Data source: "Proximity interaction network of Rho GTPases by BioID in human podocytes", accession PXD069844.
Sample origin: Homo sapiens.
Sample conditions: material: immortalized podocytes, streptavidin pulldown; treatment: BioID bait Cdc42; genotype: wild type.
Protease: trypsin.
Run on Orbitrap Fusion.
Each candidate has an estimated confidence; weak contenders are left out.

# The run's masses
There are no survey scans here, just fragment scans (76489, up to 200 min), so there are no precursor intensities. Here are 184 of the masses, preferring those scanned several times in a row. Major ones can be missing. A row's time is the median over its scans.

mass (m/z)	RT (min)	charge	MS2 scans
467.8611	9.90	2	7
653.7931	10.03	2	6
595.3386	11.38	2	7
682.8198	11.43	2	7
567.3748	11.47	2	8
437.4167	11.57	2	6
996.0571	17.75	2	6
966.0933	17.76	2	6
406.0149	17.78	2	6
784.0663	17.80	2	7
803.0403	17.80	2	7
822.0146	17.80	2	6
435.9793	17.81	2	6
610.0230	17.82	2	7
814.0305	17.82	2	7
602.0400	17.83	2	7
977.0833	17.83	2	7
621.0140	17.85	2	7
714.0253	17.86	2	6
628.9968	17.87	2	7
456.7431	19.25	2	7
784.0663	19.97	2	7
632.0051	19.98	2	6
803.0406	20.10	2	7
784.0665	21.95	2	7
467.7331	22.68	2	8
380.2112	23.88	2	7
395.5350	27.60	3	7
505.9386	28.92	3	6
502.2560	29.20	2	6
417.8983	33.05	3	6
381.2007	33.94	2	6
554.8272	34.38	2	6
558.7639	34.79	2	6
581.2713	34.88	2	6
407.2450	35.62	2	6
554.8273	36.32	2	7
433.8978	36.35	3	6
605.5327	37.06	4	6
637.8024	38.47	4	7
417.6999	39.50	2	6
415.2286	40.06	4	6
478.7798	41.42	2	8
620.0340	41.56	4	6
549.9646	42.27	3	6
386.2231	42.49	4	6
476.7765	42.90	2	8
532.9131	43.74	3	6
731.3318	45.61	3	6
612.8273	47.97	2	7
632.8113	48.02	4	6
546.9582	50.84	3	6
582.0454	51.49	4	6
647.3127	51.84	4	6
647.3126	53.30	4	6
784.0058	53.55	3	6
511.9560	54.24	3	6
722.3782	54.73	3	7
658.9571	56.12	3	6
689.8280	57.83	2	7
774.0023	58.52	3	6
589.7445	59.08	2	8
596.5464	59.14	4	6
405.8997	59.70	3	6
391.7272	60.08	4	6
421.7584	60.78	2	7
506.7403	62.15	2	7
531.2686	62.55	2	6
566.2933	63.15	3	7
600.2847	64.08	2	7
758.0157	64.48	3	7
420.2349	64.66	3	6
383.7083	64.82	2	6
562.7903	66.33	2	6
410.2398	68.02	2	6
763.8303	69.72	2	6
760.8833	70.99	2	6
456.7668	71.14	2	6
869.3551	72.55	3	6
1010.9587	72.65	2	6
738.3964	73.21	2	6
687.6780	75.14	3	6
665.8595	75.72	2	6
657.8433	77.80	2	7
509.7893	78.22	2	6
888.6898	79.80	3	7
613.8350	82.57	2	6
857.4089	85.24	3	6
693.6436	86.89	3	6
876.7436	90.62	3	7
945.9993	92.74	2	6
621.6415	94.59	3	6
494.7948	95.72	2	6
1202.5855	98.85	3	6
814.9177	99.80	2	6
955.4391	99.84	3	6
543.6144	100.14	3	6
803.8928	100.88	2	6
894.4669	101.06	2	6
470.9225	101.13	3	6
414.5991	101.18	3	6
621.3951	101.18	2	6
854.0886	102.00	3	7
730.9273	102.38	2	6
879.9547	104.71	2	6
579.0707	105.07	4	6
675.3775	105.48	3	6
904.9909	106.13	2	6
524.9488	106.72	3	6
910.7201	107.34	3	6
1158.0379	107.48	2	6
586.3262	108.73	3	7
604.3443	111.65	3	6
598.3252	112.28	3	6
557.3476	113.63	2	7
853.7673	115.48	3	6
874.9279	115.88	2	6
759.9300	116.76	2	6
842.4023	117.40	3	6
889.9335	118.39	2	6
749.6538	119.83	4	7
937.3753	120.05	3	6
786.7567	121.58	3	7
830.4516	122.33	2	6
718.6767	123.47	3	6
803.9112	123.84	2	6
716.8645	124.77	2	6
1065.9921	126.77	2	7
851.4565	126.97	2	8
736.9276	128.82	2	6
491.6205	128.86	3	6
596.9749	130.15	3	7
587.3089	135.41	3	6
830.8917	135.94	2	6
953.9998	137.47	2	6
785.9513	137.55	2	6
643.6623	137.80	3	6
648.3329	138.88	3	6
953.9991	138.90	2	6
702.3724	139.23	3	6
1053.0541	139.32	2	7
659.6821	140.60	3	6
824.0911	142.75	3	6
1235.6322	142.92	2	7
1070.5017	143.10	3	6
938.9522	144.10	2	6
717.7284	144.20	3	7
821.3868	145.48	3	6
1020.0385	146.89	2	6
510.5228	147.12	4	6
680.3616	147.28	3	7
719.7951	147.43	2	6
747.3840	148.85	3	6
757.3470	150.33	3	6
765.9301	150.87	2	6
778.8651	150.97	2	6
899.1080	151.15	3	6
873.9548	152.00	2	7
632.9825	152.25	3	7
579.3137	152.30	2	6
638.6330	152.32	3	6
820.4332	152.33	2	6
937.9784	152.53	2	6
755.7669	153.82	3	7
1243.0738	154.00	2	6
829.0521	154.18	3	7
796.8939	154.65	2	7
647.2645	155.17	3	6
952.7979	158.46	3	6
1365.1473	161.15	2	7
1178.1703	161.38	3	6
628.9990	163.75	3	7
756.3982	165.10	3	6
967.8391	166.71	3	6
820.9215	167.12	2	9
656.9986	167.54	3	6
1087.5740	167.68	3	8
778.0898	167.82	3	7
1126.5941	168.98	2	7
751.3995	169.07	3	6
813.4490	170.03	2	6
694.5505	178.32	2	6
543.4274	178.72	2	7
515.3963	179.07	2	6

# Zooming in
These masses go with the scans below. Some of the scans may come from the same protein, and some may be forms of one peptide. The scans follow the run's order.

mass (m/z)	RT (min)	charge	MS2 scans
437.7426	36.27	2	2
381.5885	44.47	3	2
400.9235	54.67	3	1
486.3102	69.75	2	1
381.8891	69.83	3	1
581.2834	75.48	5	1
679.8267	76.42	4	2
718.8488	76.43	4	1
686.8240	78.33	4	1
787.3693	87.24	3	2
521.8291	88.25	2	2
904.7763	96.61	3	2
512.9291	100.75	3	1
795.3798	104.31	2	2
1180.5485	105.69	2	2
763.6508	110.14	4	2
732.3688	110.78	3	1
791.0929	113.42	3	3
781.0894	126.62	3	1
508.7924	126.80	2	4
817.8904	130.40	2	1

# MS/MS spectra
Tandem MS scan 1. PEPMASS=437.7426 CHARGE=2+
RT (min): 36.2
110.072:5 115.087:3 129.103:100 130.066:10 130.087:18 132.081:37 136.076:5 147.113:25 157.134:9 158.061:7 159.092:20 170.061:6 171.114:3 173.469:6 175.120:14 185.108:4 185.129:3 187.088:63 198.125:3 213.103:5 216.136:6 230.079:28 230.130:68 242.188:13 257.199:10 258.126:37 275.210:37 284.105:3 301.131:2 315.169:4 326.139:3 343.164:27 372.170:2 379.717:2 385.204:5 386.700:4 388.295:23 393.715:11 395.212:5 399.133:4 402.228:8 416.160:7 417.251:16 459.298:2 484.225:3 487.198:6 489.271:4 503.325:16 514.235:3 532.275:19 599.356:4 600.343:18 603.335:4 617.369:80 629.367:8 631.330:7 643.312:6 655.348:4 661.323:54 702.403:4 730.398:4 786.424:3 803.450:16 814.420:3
Ion assignments: 129.103 -> y1-H2O, 130.087 -> y1-NH3, 147.113 -> y1, 159.092 -> imm W, 230.079 -> internal-ND, 230.130 -> a2, 242.188 -> internal-IK, 257.199 -> y2-H2O, 258.126 -> b2, 275.210 -> y2, 301.131 -> internal-WN, 343.164 -> internal-NDI, 372.170 -> b3, 388.295 -> y3, 393.715 -> y6-NH3++, 402.228 -> y6++, 416.160 -> internal-WND, 487.198 -> b4, 503.325 -> y4, 599.356 -> y5-H2O, 600.343 -> y5-NH3, 617.369 -> y5, 786.424 -> y6-NH3, 803.450 -> y6
Top candidate: AWNDIKK
Posterior probability: 99%

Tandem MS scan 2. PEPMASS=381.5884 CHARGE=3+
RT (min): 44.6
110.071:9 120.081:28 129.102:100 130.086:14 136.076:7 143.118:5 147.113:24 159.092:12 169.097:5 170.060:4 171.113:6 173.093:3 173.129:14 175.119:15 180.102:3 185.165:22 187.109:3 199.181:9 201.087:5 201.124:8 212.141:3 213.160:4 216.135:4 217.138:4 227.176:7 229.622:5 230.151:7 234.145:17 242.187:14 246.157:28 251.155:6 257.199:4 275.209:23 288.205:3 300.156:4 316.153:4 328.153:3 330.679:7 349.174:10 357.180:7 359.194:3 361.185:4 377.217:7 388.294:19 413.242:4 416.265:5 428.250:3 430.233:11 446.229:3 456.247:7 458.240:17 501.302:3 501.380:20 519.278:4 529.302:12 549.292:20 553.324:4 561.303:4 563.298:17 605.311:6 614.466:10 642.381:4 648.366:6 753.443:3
Ion assignments: 129.102 -> y1-H2O, 130.086 -> y1-NH3, 147.113 -> y1, 180.102 -> b3++, 212.141 -> b2-H2O, 230.151 -> b2, 257.199 -> y2-H2O, 275.209 -> y2, 300.156 -> internal-EAV, 359.194 -> b3, 388.294 -> y3, 413.242 -> internal-EAVL, 428.250 -> internal-KEAV, 430.233 -> b4, 501.302 -> a5, 501.380 -> y4, 529.302 -> b5, 614.466 -> y5, 642.381 -> b6
Top candidate: TKEAVLLLKK
Posterior probability: 99%

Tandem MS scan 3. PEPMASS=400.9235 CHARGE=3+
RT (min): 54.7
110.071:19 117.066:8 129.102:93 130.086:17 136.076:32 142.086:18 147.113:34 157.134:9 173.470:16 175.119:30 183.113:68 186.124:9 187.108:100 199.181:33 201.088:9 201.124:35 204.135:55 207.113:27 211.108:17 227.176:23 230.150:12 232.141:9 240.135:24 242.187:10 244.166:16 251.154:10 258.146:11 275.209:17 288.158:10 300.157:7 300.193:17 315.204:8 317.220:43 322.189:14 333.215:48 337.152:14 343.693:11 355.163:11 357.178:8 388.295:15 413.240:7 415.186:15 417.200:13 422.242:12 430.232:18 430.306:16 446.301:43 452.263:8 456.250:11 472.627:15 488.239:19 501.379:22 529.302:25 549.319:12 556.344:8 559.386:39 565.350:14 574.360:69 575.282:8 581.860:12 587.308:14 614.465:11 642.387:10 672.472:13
Compared with scan 2, the neutral mass is about 58.01 Da heavier. The peaks in common include that scan's b2, b4, b5, b6 and y1. Moved by the same mass: scan 2's y2 to 333.215, y3 to 446.301, y4 to 559.386, y5 to 672.472.
Ion assignments: 129.102 -> y1-H2O, 130.086 -> y1-NH3, 147.113 -> y1, 230.150 -> b2, 315.204 -> y2-H2O, 333.215 -> y2, 430.232 -> b4, 446.301 -> y3, 529.302 -> b5, 559.386 -> y4, 642.387 -> b6, 672.472 -> y5
Top candidate: TKEAVLLLK[Carboxymethyl]K
Posterior probability: 75%
Alternatives: another sequence or form - 25%

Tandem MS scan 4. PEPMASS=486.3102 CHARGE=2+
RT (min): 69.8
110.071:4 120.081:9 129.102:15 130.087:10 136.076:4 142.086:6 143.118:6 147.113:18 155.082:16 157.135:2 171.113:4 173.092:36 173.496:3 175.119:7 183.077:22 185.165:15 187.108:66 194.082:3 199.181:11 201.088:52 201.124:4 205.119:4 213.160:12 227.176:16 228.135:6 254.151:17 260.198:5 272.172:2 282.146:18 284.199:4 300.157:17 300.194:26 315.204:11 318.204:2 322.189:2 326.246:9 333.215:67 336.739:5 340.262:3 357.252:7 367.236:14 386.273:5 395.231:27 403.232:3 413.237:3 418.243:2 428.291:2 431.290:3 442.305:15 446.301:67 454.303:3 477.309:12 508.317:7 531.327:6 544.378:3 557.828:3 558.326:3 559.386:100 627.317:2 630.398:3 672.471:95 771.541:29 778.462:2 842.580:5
Ion assignments: 129.102 -> y1-H2O, 130.087 -> y1-NH3, 143.118 -> internal-AV-CO, 147.113 -> y1, 171.113 -> internal-AV, 173.092 -> a2, 183.077 -> b2-H2O, 185.165 -> internal-VL-CO, 199.181 -> internal-LL-CO, 201.088 -> b2, 213.160 -> internal-VL, 227.176 -> internal-LL, 282.146 -> b3-H2O, 284.199 -> internal-AVL, 300.157 -> b3, 300.194 -> internal-LK[Carboxymethyl], 315.204 -> y2-H2O, 326.246 -> internal-VLL, 333.215 -> y2, 336.739 -> y5++, 340.262 -> internal-LLL, 386.273 -> y6++, 395.231 -> b4-H2O, 413.237 -> b4, 428.291 -> y3-H2O, 446.301 -> y3, 477.309 -> p-H2O++, 508.317 -> b5-H2O, 559.386 -> y4, 672.471 -> y5, 771.541 -> y6, 842.580 -> y7
Top candidate: EAVLLLK[Carboxymethyl]K
Posterior probability: 75%
Alternatives: another sequence or form - 25%

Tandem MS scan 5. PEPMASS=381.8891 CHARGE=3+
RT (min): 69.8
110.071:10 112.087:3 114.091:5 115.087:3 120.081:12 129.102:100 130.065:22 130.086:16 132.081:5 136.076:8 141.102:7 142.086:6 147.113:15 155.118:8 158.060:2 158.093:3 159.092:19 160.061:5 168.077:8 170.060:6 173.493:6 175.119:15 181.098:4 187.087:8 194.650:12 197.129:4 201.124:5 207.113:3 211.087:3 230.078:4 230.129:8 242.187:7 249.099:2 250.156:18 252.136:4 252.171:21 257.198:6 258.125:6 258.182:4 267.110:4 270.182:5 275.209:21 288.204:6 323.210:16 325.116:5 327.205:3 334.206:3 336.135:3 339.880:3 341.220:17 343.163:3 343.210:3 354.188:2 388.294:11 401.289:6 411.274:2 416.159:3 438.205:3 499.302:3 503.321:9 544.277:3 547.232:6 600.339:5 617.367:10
Relative to scan 1, the neutral mass is about 269.17 Da heavier. Recurring here: scan 1's y1, y2, y3, y4 and y5.
Ion assignments: 114.091 -> a1, 129.102 -> y1-H2O, 130.086 -> y1-NH3, 142.086 -> b1, 147.113 -> y1, 159.092 -> imm W, 194.650 -> y3++, 242.187 -> a2, 252.171 -> b2-H2O, 257.198 -> y2-H2O, 258.182 -> y2-NH3, 270.182 -> b2, 275.209 -> y2, 323.210 -> b3-H2O, 341.220 -> b3, 343.163 -> internal-NDI, 388.294 -> y3, 416.159 -> internal-WND, 503.321 -> y4, 600.339 -> y5-NH3, 617.367 -> y5
Top candidate: [Formyl]-LKAWNDIKK
Posterior probability: 85%
Alternatives: another sequence or form - 15%

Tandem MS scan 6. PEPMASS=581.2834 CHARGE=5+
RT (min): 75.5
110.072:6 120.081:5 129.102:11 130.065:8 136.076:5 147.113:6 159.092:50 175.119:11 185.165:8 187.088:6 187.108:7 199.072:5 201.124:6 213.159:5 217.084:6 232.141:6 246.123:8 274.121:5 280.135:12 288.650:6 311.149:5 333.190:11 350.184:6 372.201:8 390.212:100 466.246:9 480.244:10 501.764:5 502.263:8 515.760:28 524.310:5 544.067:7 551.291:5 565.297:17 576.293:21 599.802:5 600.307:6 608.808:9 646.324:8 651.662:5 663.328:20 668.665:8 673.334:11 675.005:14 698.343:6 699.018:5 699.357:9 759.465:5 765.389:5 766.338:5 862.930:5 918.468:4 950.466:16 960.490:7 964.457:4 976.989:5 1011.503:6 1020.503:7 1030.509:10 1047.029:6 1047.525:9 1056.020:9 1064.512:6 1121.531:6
Ion assignments: 110.072 -> imm H, 136.076 -> imm Y, 159.092 -> imm W, 175.119 -> y1, 187.108 -> internal-VS, 199.072 -> internal-SE-H2O, 217.084 -> internal-SE, 232.141 -> y2, 274.121 -> internal-SW, 280.135 -> y5-NH3++, 288.650 -> y5++, 333.190 -> y3, 350.184 -> b5++, 372.201 -> y4-H2O, 390.212 -> y4, 480.244 -> b7++, 515.760 -> b8++, 544.067 -> y25^5, 565.297 -> b9++, 576.293 -> y5, 599.802 -> b10-H2O++, 600.307 -> b10-NH3++, 608.808 -> b10++, 651.662 -> b17+++, 663.328 -> y6, 673.334 -> b11++, 699.357 -> b5, 765.389 -> b13++, 976.989 -> b17++, 1011.503 -> b18-H2O++, 1020.503 -> b18++, 1030.509 -> b8, 1047.029 -> b19-H2O++, 1047.525 -> b19-NH3++, 1056.020 -> b19++
Top candidate: K[Carboxymethyl]NNRQPYAVSELAGHQTSAESWGTGR
Posterior probability: 70%
Alternatives: another sequence or form - 30%

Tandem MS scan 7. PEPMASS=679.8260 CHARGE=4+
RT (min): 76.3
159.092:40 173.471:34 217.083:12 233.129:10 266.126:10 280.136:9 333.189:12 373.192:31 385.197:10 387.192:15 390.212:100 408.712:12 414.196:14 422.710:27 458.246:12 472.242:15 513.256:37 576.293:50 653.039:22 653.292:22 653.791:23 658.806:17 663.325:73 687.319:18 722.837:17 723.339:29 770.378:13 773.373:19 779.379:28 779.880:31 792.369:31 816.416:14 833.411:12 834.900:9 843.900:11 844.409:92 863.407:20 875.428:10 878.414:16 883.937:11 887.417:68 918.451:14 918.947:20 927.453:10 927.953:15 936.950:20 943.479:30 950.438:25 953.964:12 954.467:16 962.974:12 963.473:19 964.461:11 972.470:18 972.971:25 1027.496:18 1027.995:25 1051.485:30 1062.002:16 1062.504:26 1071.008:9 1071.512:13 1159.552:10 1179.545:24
Ion assignments: 159.092 -> imm W, 217.083 -> internal-SE, 266.126 -> internal-HQ, 280.136 -> y5-NH3++, 333.189 -> y3, 385.197 -> b3, 387.192 -> b6++, 390.212 -> y4, 414.196 -> b7-NH3++, 422.710 -> b7++, 472.242 -> b8++, 513.256 -> b4, 576.293 -> y5, 658.806 -> y12++, 663.325 -> y6, 687.319 -> y13++, 722.837 -> y14++, 723.339 -> y14++ 13C, 770.378 -> y15-H2O++, 773.373 -> b6, 779.379 -> y15++, 779.880 -> y15++ 13C, 792.369 -> y7, 816.416 -> a7, 833.411 -> b15++, 834.900 -> y16-H2O++, 843.900 -> y16++, 844.409 -> b7, 863.407 -> y8, 875.428 -> b16-NH3++, 878.414 -> y17-H2O++, 883.937 -> b16++, 887.417 -> y17++, 918.451 -> b17-H2O++, 918.947 -> b17-NH3++, 927.453 -> b17++, 927.953 -> y18-H2O++, 936.950 -> y18++, 943.479 -> b8, 950.438 -> y9, 953.964 -> b18-H2O++, 954.467 -> b18-NH3++, 962.974 -> b18++, 963.473 -> y19-H2O++, 972.470 -> y19++, 972.971 -> y19++ 13C, 1027.496 -> b19++, 1027.995 -> b19++ 13C, 1051.485 -> y10, 1062.002 -> b20-H2O++, 1062.504 -> b20-NH3++, 1071.008 -> b20++, 1071.512 -> b20++ 13C, 1159.552 -> b10, 1179.545 -> y11
Top candidate: NNRQPYAVSELAGHQTSAESWGTGR
Posterior probability: 99%

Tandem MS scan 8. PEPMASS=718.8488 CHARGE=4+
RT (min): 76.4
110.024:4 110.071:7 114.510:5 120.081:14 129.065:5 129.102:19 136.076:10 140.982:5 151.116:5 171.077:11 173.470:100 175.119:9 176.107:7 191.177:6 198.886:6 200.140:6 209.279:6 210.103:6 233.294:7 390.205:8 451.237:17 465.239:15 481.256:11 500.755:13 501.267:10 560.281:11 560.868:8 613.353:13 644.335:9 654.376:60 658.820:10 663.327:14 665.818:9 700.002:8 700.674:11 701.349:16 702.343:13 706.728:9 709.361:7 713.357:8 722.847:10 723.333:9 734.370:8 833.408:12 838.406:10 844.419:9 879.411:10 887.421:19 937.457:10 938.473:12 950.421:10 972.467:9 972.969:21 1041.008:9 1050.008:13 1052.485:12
Ion assignments: none made
Top candidate: no peptide assigned

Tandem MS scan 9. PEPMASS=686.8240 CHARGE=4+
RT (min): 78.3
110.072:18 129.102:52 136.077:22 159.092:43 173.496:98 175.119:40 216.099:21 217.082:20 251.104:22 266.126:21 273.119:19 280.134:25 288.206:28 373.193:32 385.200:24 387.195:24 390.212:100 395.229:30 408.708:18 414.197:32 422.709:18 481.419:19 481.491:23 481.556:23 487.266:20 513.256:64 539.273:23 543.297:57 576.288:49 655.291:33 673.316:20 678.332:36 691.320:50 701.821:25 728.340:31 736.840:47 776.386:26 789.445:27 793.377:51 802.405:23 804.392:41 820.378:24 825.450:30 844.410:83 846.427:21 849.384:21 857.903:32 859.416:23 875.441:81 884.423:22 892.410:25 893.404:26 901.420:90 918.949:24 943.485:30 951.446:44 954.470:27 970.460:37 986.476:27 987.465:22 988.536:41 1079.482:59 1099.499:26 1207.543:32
Compared with scan 7, the neutral mass is about 27.99 Da heavier. Shared peaks include that scan's b3, b4, b6++, b7, b7++, b8, y4 and y5. Shifted by that mass, divided by the ion's charge: that scan's y6 to 691.320, y7 to 820.378, y10 to 1079.482, y11 to 1207.543, y14++ to 736.840.
Ion assignments: 110.072 -> imm H, 136.077 -> imm Y, 159.092 -> imm W, 175.119 -> y1, 216.099 -> internal-GTG, 217.082 -> internal-SE, 266.126 -> internal-HQ, 280.134 -> y5-NH3++, 373.193 -> y4-NH3, 385.200 -> b3, 387.195 -> b6++, 390.212 -> y4, 414.197 -> b7-NH3++, 422.709 -> b7++, 513.256 -> b4, 576.288 -> y5, 673.316 -> y6-H2O, 691.320 -> y6, 736.840 -> y14++, 793.377 -> y15++, 820.378 -> y7, 844.410 -> b7, 849.384 -> y16-NH3++, 857.903 -> y16++, 875.441 -> b16-NH3++, 892.410 -> y17-H2O++, 901.420 -> y17++, 918.949 -> b17-NH3++, 943.485 -> b8, 954.470 -> b18-NH3++, 986.476 -> y19++, 1079.482 -> y10, 1207.543 -> y11
Top candidate: NNRQPYAVSELAGHQTSAES[Formyl]WGTGR
Posterior probability: 90%

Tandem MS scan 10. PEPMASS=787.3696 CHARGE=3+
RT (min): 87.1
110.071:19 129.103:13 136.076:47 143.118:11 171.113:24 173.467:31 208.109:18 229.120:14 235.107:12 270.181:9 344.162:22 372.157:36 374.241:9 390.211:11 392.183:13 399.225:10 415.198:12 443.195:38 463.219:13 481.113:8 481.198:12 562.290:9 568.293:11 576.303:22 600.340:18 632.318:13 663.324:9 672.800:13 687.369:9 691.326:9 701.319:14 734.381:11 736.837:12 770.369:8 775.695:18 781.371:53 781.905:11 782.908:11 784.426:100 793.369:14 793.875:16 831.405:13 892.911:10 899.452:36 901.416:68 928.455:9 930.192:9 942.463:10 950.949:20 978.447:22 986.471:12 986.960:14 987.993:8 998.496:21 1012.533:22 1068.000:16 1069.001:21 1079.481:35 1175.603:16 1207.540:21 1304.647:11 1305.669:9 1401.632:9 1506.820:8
Relative to scan 9, the neutral mass is about 384.18 Da lighter. Recurring here: scan 9's y4, y10, y11, y14++, y15++, y17++ and y19++.
Ion assignments: 110.071 -> imm H, 136.076 -> imm Y, 143.118 -> internal-AV-CO, 171.113 -> internal-AV, 208.109 -> b2-H2O, 235.107 -> internal-YA, 372.157 -> b3-NH3, 390.211 -> y4, 443.195 -> b4-NH3, 632.318 -> b12-H2O++, 663.324 -> y6, 672.800 -> y12++, 701.319 -> y13++, 736.837 -> y14++, 781.371 -> p-H2O+++, 793.369 -> y15++, 793.875 -> y15++ 13C, 892.911 -> b17++, 901.416 -> y17++, 942.463 -> b9-NH3, 950.949 -> y18++, 978.447 -> y9, 986.471 -> y19++, 998.496 -> b10-H2O, 1068.000 -> y20++, 1079.481 -> y10, 1207.540 -> y11, 1401.632 -> y13
Top candidate: QPYAVSELAGHQTS[Formyl]AESWGTGR
Posterior probability: 60%
Alternatives: QPYAVSELAGHQTSAES[Formyl]WGTGR - 25%; another sequence or form - 15%
Same sequence; the site is what is uncertain.

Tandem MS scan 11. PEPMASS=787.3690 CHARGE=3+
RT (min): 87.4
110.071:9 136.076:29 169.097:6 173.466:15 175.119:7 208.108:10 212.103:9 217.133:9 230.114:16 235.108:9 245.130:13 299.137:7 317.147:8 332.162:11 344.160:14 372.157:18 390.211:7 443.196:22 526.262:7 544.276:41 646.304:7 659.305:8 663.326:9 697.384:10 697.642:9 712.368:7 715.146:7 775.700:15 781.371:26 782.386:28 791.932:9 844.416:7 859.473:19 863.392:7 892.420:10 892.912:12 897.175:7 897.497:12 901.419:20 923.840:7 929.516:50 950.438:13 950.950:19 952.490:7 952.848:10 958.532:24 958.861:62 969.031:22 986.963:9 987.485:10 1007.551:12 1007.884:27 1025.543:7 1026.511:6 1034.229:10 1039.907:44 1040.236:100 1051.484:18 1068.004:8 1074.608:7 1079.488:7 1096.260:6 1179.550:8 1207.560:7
Against scan 9, the neutral mass is about 384.18 Da lighter. Recurring here: that scan's y1, y4 and y17++.
Ion assignments: 110.071 -> imm H, 136.076 -> imm Y, 175.119 -> y1, 208.108 -> b2-H2O, 299.137 -> internal-QTS-H2O, 317.147 -> internal-QTS, 332.162 -> y6++, 372.157 -> b3-NH3, 390.211 -> y4, 443.196 -> b4-NH3, 646.304 -> y6-NH3, 663.326 -> y6, 781.371 -> p-H2O+++, 863.392 -> y8, 892.420 -> y17-H2O++, 892.912 -> b17++, 901.419 -> y17++, 950.438 -> y9, 950.950 -> y18++, 987.485 -> b9, 1026.511 -> b10-H2O, 1051.484 -> y10, 1068.004 -> y20++, 1179.550 -> y11
Top candidate: QPYAVS[Formyl]ELAGHQTSAESWGTGR
Posterior probability: 85%
Alternatives: another sequence or form - 15%

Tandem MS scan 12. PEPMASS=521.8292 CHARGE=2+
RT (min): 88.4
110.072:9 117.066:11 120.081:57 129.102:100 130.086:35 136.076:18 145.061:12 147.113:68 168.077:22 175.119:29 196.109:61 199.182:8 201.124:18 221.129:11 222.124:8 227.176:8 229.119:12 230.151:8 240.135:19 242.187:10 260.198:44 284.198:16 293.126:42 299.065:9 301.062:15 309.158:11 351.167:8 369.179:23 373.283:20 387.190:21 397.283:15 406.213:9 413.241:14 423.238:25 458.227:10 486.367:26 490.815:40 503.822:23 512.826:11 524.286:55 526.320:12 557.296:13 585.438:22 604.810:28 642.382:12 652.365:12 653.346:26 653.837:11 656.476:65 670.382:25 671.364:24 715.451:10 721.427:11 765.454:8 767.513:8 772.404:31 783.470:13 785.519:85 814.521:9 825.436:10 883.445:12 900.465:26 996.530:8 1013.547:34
Ion assignments: 129.102 -> y1-H2O, 130.086 -> y1-NH3, 147.113 -> y1, 230.151 -> a2, 240.135 -> b2-H2O, 242.187 -> y2-H2O, 260.198 -> y2, 284.198 -> internal-AVL, 369.179 -> b3-H2O, 373.283 -> y3, 387.190 -> b3, 397.283 -> internal-AVLL, 413.241 -> internal-EAVL, 458.227 -> b4, 486.367 -> y4, 512.826 -> p-H2O++, 557.296 -> b5, 585.438 -> y5, 642.382 -> a6, 652.365 -> b6-H2O, 656.476 -> y6, 670.382 -> b6, 765.454 -> b7-H2O, 767.513 -> y7-H2O, 783.470 -> b7, 785.519 -> y7
Top candidate: [Formyl]-TKEAVLLLK
Posterior probability: 90%

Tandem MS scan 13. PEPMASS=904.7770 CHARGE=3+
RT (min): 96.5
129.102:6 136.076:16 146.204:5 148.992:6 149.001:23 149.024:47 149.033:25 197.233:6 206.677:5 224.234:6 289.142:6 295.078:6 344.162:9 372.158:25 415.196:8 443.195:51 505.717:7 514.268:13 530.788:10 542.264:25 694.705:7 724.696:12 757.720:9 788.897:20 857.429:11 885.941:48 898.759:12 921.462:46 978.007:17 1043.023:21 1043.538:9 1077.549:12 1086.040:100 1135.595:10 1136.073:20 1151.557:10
Ion assignments: 136.076 -> imm Y, 344.162 -> a3, 372.158 -> b3, 443.195 -> b4, 514.268 -> a5, 530.788 -> y10++, 542.264 -> b5, 788.897 -> y15++, 857.429 -> y16++, 885.941 -> y17++, 921.462 -> y18++, 978.007 -> y19++, 1043.538 -> y10-NH3, 1086.040 -> y21++
Top candidate: [Gln->pyro-Glu]-QPYAVSELAGHQTSAESWGTGRAVAR
Posterior probability: 90%

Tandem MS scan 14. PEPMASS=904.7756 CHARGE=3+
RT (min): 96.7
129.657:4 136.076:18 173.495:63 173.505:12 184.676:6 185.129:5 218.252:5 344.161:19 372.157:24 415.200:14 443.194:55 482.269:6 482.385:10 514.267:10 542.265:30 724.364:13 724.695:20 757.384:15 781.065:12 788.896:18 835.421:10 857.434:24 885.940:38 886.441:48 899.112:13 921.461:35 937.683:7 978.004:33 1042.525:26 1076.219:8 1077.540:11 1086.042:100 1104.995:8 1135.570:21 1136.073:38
Same precursor as scan 13 and at about the same time. Shared peaks include that scan's b4, b5, y15++, y16++, y17++, y18++, y19++ and y21++.
Ion assignments: 136.076 -> imm Y, 185.129 -> internal-LA, 344.161 -> a3, 372.157 -> b3, 415.200 -> a4, 443.194 -> b4, 514.267 -> a5, 542.265 -> b5, 781.065 -> y23+++, 788.896 -> y15++, 835.421 -> y24+++, 857.434 -> y16++, 885.940 -> y17++, 886.441 -> y17++ 13C, 899.112 -> p-NH3+++, 921.461 -> y18++, 978.004 -> y19++, 1042.525 -> y20++, 1077.540 -> y21-NH3++, 1086.042 -> y21++, 1135.570 -> y22++, 1136.073 -> y22++ 13C
Top candidate: [Gln->pyro-Glu]-QPYAVSELAGHQTSAESWGTGRAVAR
Posterior probability: 90%

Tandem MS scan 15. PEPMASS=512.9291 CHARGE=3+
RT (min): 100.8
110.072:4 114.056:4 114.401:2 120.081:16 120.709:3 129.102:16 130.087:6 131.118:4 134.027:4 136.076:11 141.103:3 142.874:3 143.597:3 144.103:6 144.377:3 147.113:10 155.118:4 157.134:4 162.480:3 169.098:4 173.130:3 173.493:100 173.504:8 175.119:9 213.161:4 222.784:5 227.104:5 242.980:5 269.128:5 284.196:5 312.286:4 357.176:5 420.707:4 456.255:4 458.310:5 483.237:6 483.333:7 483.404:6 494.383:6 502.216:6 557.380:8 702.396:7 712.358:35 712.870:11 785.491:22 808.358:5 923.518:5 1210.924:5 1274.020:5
Ion assignments: 114.056 -> b1, 129.102 -> y1-H2O, 130.087 -> y1-NH3, 136.076 -> imm Y, 147.113 -> y1, 502.216 -> b4, 712.358 -> b6
Top candidate: [Acetyl]-AC[Carboxymethyl]ARPLISVYSEK
Posterior probability: 90%

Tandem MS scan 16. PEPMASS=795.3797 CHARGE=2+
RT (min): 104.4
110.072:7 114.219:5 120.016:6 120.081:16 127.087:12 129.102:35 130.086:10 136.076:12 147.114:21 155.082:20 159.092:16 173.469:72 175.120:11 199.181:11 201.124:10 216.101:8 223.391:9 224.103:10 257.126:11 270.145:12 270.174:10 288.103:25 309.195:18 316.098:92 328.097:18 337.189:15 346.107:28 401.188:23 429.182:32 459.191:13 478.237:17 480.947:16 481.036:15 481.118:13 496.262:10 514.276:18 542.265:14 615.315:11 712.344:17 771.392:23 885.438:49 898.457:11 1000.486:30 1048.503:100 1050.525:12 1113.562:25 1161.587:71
Ion assignments: 127.087 -> a2, 129.102 -> y1-H2O, 130.086 -> y1-NH3, 136.076 -> imm Y, 147.114 -> y1, 155.082 -> b2, 288.103 -> a3, 316.098 -> b3, 401.188 -> a4, 429.182 -> b4, 514.276 -> a5, 542.265 -> b5, 771.392 -> y7, 885.438 -> y8, 1048.503 -> y9, 1161.587 -> y10
Top candidate: GPC[Carboxymethyl]IIYNEDN[Ammonia-loss]GIIK
Posterior probability: 65%
Alternatives: another sequence or form - 35%

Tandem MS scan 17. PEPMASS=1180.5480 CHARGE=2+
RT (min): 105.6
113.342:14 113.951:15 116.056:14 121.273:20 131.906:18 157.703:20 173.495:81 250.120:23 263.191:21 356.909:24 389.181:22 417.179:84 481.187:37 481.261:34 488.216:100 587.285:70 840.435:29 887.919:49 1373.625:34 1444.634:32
Ion assignments: 389.181 -> a3, 417.179 -> b3, 488.216 -> b4, 587.285 -> b5, 1373.625 -> y13
Top candidate: [Formyl]-QPYAVSELAGHQTSAESWGTGR
Posterior probability: 40%
Alternatives: another sequence or form - 60%

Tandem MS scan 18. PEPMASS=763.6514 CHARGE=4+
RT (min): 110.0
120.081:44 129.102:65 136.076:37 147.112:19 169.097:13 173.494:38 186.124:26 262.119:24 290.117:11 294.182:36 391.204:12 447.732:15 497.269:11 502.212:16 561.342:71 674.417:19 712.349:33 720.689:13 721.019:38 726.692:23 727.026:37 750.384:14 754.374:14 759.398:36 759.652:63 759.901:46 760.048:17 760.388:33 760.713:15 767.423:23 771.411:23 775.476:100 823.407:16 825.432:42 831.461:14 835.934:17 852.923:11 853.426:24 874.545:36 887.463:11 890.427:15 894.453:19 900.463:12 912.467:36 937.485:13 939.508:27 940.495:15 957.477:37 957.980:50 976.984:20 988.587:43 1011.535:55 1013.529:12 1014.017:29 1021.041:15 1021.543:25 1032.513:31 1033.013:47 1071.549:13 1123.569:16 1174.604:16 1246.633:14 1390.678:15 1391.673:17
Against scan 15, this peptide measures about 1514.81 Da heavier. Shared peaks include scan 15's b4, b6 and y1.
Ion assignments: 120.081 -> imm F, 129.102 -> y1-H2O, 136.076 -> imm Y, 147.112 -> y1, 169.097 -> internal-PA, 186.124 -> internal-KG, 294.182 -> y2, 447.732 -> b8-H2O++, 497.269 -> b9-H2O++, 502.212 -> b4, 561.342 -> y5, 712.349 -> b6, 726.692 -> b20+++, 727.026 -> b20+++ 13C, 759.398 -> p-NH3++++, 759.652 -> p-NH3++++ 13C, 759.901 -> p-NH3++++ 13C2, 767.423 -> y15++, 775.476 -> y7, 825.432 -> b7, 831.461 -> y16++, 852.923 -> b15++, 874.545 -> y8, 894.453 -> b8-H2O, 912.467 -> b8, 939.508 -> y18++, 988.587 -> y9, 1011.535 -> b9, 1021.041 -> y19++, 1021.543 -> y19++ 13C, 1032.513 -> b19++, 1033.013 -> b19++ 13C, 1174.604 -> b10, 1390.678 -> b12, 1391.673 -> b12 13C
Top candidate: [Acetyl]-AC[Carboxymethyl]ARPLISVYSEKGESSGKNVTLPAVFK
Posterior probability: 99%

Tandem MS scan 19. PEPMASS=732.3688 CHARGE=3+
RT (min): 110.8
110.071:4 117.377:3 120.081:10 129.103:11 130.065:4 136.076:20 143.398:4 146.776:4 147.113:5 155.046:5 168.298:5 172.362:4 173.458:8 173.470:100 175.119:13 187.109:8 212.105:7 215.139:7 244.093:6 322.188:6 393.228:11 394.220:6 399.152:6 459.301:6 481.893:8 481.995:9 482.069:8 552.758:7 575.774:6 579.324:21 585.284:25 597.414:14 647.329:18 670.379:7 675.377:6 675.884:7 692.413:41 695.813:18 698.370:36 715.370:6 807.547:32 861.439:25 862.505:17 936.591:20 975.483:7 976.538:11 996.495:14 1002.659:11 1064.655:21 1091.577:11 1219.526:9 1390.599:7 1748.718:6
Ion assignments: 120.081 -> imm F, 136.076 -> imm Y, 175.119 -> y1, 244.093 -> internal-NE, 322.188 -> y2, 393.228 -> y3, 552.758 -> b9++, 579.324 -> y4, 585.284 -> b5, 675.377 -> y5-NH3, 692.413 -> y5, 695.813 -> b12++, 698.370 -> b6, 861.439 -> b7, 862.505 -> y7, 975.483 -> b8, 1091.577 -> y9, 1219.526 -> b10, 1390.599 -> b12
Top candidate: RGPC[Carboxymethyl]IIYNEDNGIIK[Carboxymethyl]AFR
Posterior probability: 75%
Alternatives: another sequence or form - 25%

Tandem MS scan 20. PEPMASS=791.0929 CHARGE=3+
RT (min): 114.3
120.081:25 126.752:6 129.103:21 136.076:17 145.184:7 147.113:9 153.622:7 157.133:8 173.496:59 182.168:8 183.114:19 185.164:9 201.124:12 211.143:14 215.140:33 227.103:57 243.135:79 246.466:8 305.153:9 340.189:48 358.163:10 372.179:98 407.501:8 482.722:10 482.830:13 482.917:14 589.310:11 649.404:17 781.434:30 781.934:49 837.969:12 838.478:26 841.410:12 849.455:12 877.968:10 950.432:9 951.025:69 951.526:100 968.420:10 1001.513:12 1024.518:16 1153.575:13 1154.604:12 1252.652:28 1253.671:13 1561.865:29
Ion assignments: 129.103 -> y1-H2O, 136.076 -> imm Y, 147.113 -> y1, 215.140 -> a2, 243.135 -> b2, 340.189 -> internal-PEL, 358.163 -> internal-EEV, 372.179 -> b3, 781.434 -> y13++, 781.934 -> y13++ 13C, 837.969 -> y14++, 951.025 -> y16++, 951.526 -> y16++ 13C, 1024.518 -> y8, 1153.575 -> y9, 1252.652 -> y10, 1561.865 -> y13
Top candidate: IEEVPELPLVVEDKVEGYK[Carboxymethyl]K
Posterior probability: 20%
Alternatives: IEEVPELPLVVEDK[Carboxymethyl]VEGYKK - 20%; another sequence or form - 60%
Same sequence; the site is what is uncertain.

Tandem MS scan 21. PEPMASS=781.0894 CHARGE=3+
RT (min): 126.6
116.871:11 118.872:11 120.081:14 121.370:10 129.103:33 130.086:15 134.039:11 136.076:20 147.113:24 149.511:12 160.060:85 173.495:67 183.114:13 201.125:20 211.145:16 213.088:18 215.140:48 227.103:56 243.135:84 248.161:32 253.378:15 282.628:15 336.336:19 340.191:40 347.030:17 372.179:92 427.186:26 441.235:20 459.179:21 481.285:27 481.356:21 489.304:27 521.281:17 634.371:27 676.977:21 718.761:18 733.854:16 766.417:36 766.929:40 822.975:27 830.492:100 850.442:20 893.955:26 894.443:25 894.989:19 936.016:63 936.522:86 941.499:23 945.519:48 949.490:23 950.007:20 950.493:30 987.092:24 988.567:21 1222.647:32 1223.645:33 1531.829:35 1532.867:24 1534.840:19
Ion assignments: 129.103 -> y1-H2O, 130.086 -> y1-NH3, 136.076 -> imm Y, 147.113 -> y1, 215.140 -> a2, 243.135 -> b2, 340.191 -> internal-PEL, 372.179 -> b3, 766.417 -> y13++, 822.975 -> y14++, 936.016 -> y16++, 936.522 -> y16++ 13C, 1222.647 -> y10, 1223.645 -> y10 13C, 1531.829 -> y13
Top candidate: IEEVPELPLVVEDKVEGYK[Formyl]K
Posterior probability: 20%
Alternatives: IEEVPELPLVVEDK[Formyl]VEGYKK - 20%; another sequence or form - 60%
Same sequence; the site is what is uncertain.

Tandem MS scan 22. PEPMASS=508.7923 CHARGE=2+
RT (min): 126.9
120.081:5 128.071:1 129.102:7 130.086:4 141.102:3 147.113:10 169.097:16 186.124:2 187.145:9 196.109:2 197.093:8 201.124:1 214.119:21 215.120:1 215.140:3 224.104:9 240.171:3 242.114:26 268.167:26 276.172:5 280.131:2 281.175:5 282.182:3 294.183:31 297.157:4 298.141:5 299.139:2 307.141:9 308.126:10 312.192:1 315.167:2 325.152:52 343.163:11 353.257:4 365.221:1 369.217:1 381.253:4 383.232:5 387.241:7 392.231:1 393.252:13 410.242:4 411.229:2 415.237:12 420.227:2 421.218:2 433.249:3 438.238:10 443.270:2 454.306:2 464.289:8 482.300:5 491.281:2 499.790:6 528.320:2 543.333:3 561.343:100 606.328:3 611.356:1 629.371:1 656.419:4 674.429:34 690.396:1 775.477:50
Against scan 18, this peptide measures about 2035.01 Da lighter. Shared peaks include scan 18's y1, y2, y5 and y7.
Ion assignments: 120.081 -> imm F, 129.102 -> y1-H2O, 130.086 -> y1-NH3, 141.102 -> internal-PA-CO, 147.113 -> y1, 169.097 -> internal-PA, 187.145 -> internal-TL-CO, 201.124 -> internal-VT, 214.119 -> a2, 215.140 -> internal-TL, 224.104 -> b2-H2O, 242.114 -> b2, 268.167 -> internal-PAV, 276.172 -> y2-H2O, 281.175 -> y5++, 282.182 -> internal-LPA, 294.183 -> y2, 312.192 -> internal-TLP, 315.167 -> a3, 325.152 -> b3-H2O, 343.163 -> b3, 381.253 -> internal-LPAV, 383.232 -> internal-TLPA, 393.252 -> y3, 415.237 -> internal-PAVF, 438.238 -> b4-H2O, 464.289 -> y4, 499.790 -> p-H2O++, 561.343 -> y5, 606.328 -> b6-H2O, 674.429 -> y6, 775.477 -> y7
Top candidate: [Formyl]-NVTLPAVFK
Posterior probability: 90%

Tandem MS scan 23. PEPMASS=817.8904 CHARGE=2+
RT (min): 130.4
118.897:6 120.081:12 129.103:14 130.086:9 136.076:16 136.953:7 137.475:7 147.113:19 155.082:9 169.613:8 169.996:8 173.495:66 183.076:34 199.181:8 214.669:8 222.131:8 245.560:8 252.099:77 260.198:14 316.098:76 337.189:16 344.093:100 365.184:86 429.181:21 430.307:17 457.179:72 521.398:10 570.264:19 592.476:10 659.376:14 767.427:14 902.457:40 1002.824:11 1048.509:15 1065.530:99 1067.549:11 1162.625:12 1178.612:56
Ion assignments: 129.103 -> y1-H2O, 130.086 -> y1-NH3, 136.076 -> imm Y, 147.113 -> y1, 155.082 -> a2, 183.076 -> b2, 260.198 -> y2, 316.098 -> a3, 344.093 -> b3, 429.181 -> a4, 430.307 -> y4, 457.179 -> b4, 570.264 -> b5, 659.376 -> y6, 902.457 -> y8, 1048.509 -> y9-NH3, 1065.530 -> y9, 1178.612 -> y10
Top candidate: [Formyl]-GPC[Carboxymethyl]IIYNEDNGIIK
Posterior probability: 85%
Alternatives: another sequence or form - 15%

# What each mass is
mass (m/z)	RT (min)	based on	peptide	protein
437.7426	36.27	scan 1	AWNDIKK	RPL4
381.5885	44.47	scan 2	TKEAVLLLKK	RPL4
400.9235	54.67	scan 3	TKEAVLLLK[Carboxymethyl]K (uncertain)	RPL4, if the peptide is right
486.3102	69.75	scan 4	EAVLLLK[Carboxymethyl]K (uncertain)	RPL4, if the peptide is right
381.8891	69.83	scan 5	[Formyl]-LKAWNDIKK	RPL4
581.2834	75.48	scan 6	K[Carboxymethyl]NNRQPYAVSELAGHQTSAESWGTGR (uncertain)	RPL4, if the peptide is right
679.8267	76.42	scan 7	NNRQPYAVSELAGHQTSAESWGTGR	RPL4
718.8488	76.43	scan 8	no label	-
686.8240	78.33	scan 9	NNRQPYAVSELAGHQTSAES[Formyl]WGTGR	RPL4
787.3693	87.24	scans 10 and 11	QPYAVS[Formyl]ELAGHQTSAESWGTGR	RPL4
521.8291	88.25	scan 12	[Formyl]-TKEAVLLLK	RPL4
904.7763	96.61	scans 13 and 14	[Gln->pyro-Glu]-QPYAVSELAGHQTSAESWGTGRAVAR	RPL4
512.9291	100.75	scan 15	[Acetyl]-AC[Carboxymethyl]ARPLISVYSEK	RPL4
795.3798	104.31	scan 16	GPC[Carboxymethyl]IIYNEDN[Ammonia-loss]GIIK (uncertain)	RPL4, if the peptide is right
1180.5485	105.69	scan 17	[Formyl]-QPYAVSELAGHQTSAESWGTGR (only a guess)	RPL4, if the peptide is right
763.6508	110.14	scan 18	[Acetyl]-AC[Carboxymethyl]ARPLISVYSEKGESSGKNVTLPAVFK	RPL4
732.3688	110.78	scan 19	RGPC[Carboxymethyl]IIYNEDNGIIK[Carboxymethyl]AFR (uncertain)	RPL4, if the peptide is right
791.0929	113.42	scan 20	IEEVPELPLVVEDKVEGYK[Carboxymethyl]K (only a guess)	RPL4, if the peptide is right
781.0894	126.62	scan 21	IEEVPELPLVVEDKVEGYK[Formyl]K (only a guess)	RPL4, if the peptide is right
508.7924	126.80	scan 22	[Formyl]-NVTLPAVFK	RPL4
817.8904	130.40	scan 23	[Formyl]-GPC[Carboxymethyl]IIYNEDNGIIK	RPL4

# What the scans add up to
- Scans 1, 2, 5, 7, 9, 10, 11, 12, 13, 14, 15, 18, 22 and 23: 11 peptides of Large ribosomal subunit protein uL4 (RPL4, P36578). These scans cover residues 2-29, 47-75, 164-182 and 206-219 of its 427 residues. Scans 3, 4, 6, 16, 17, 19, 20 and 21 may belong here too.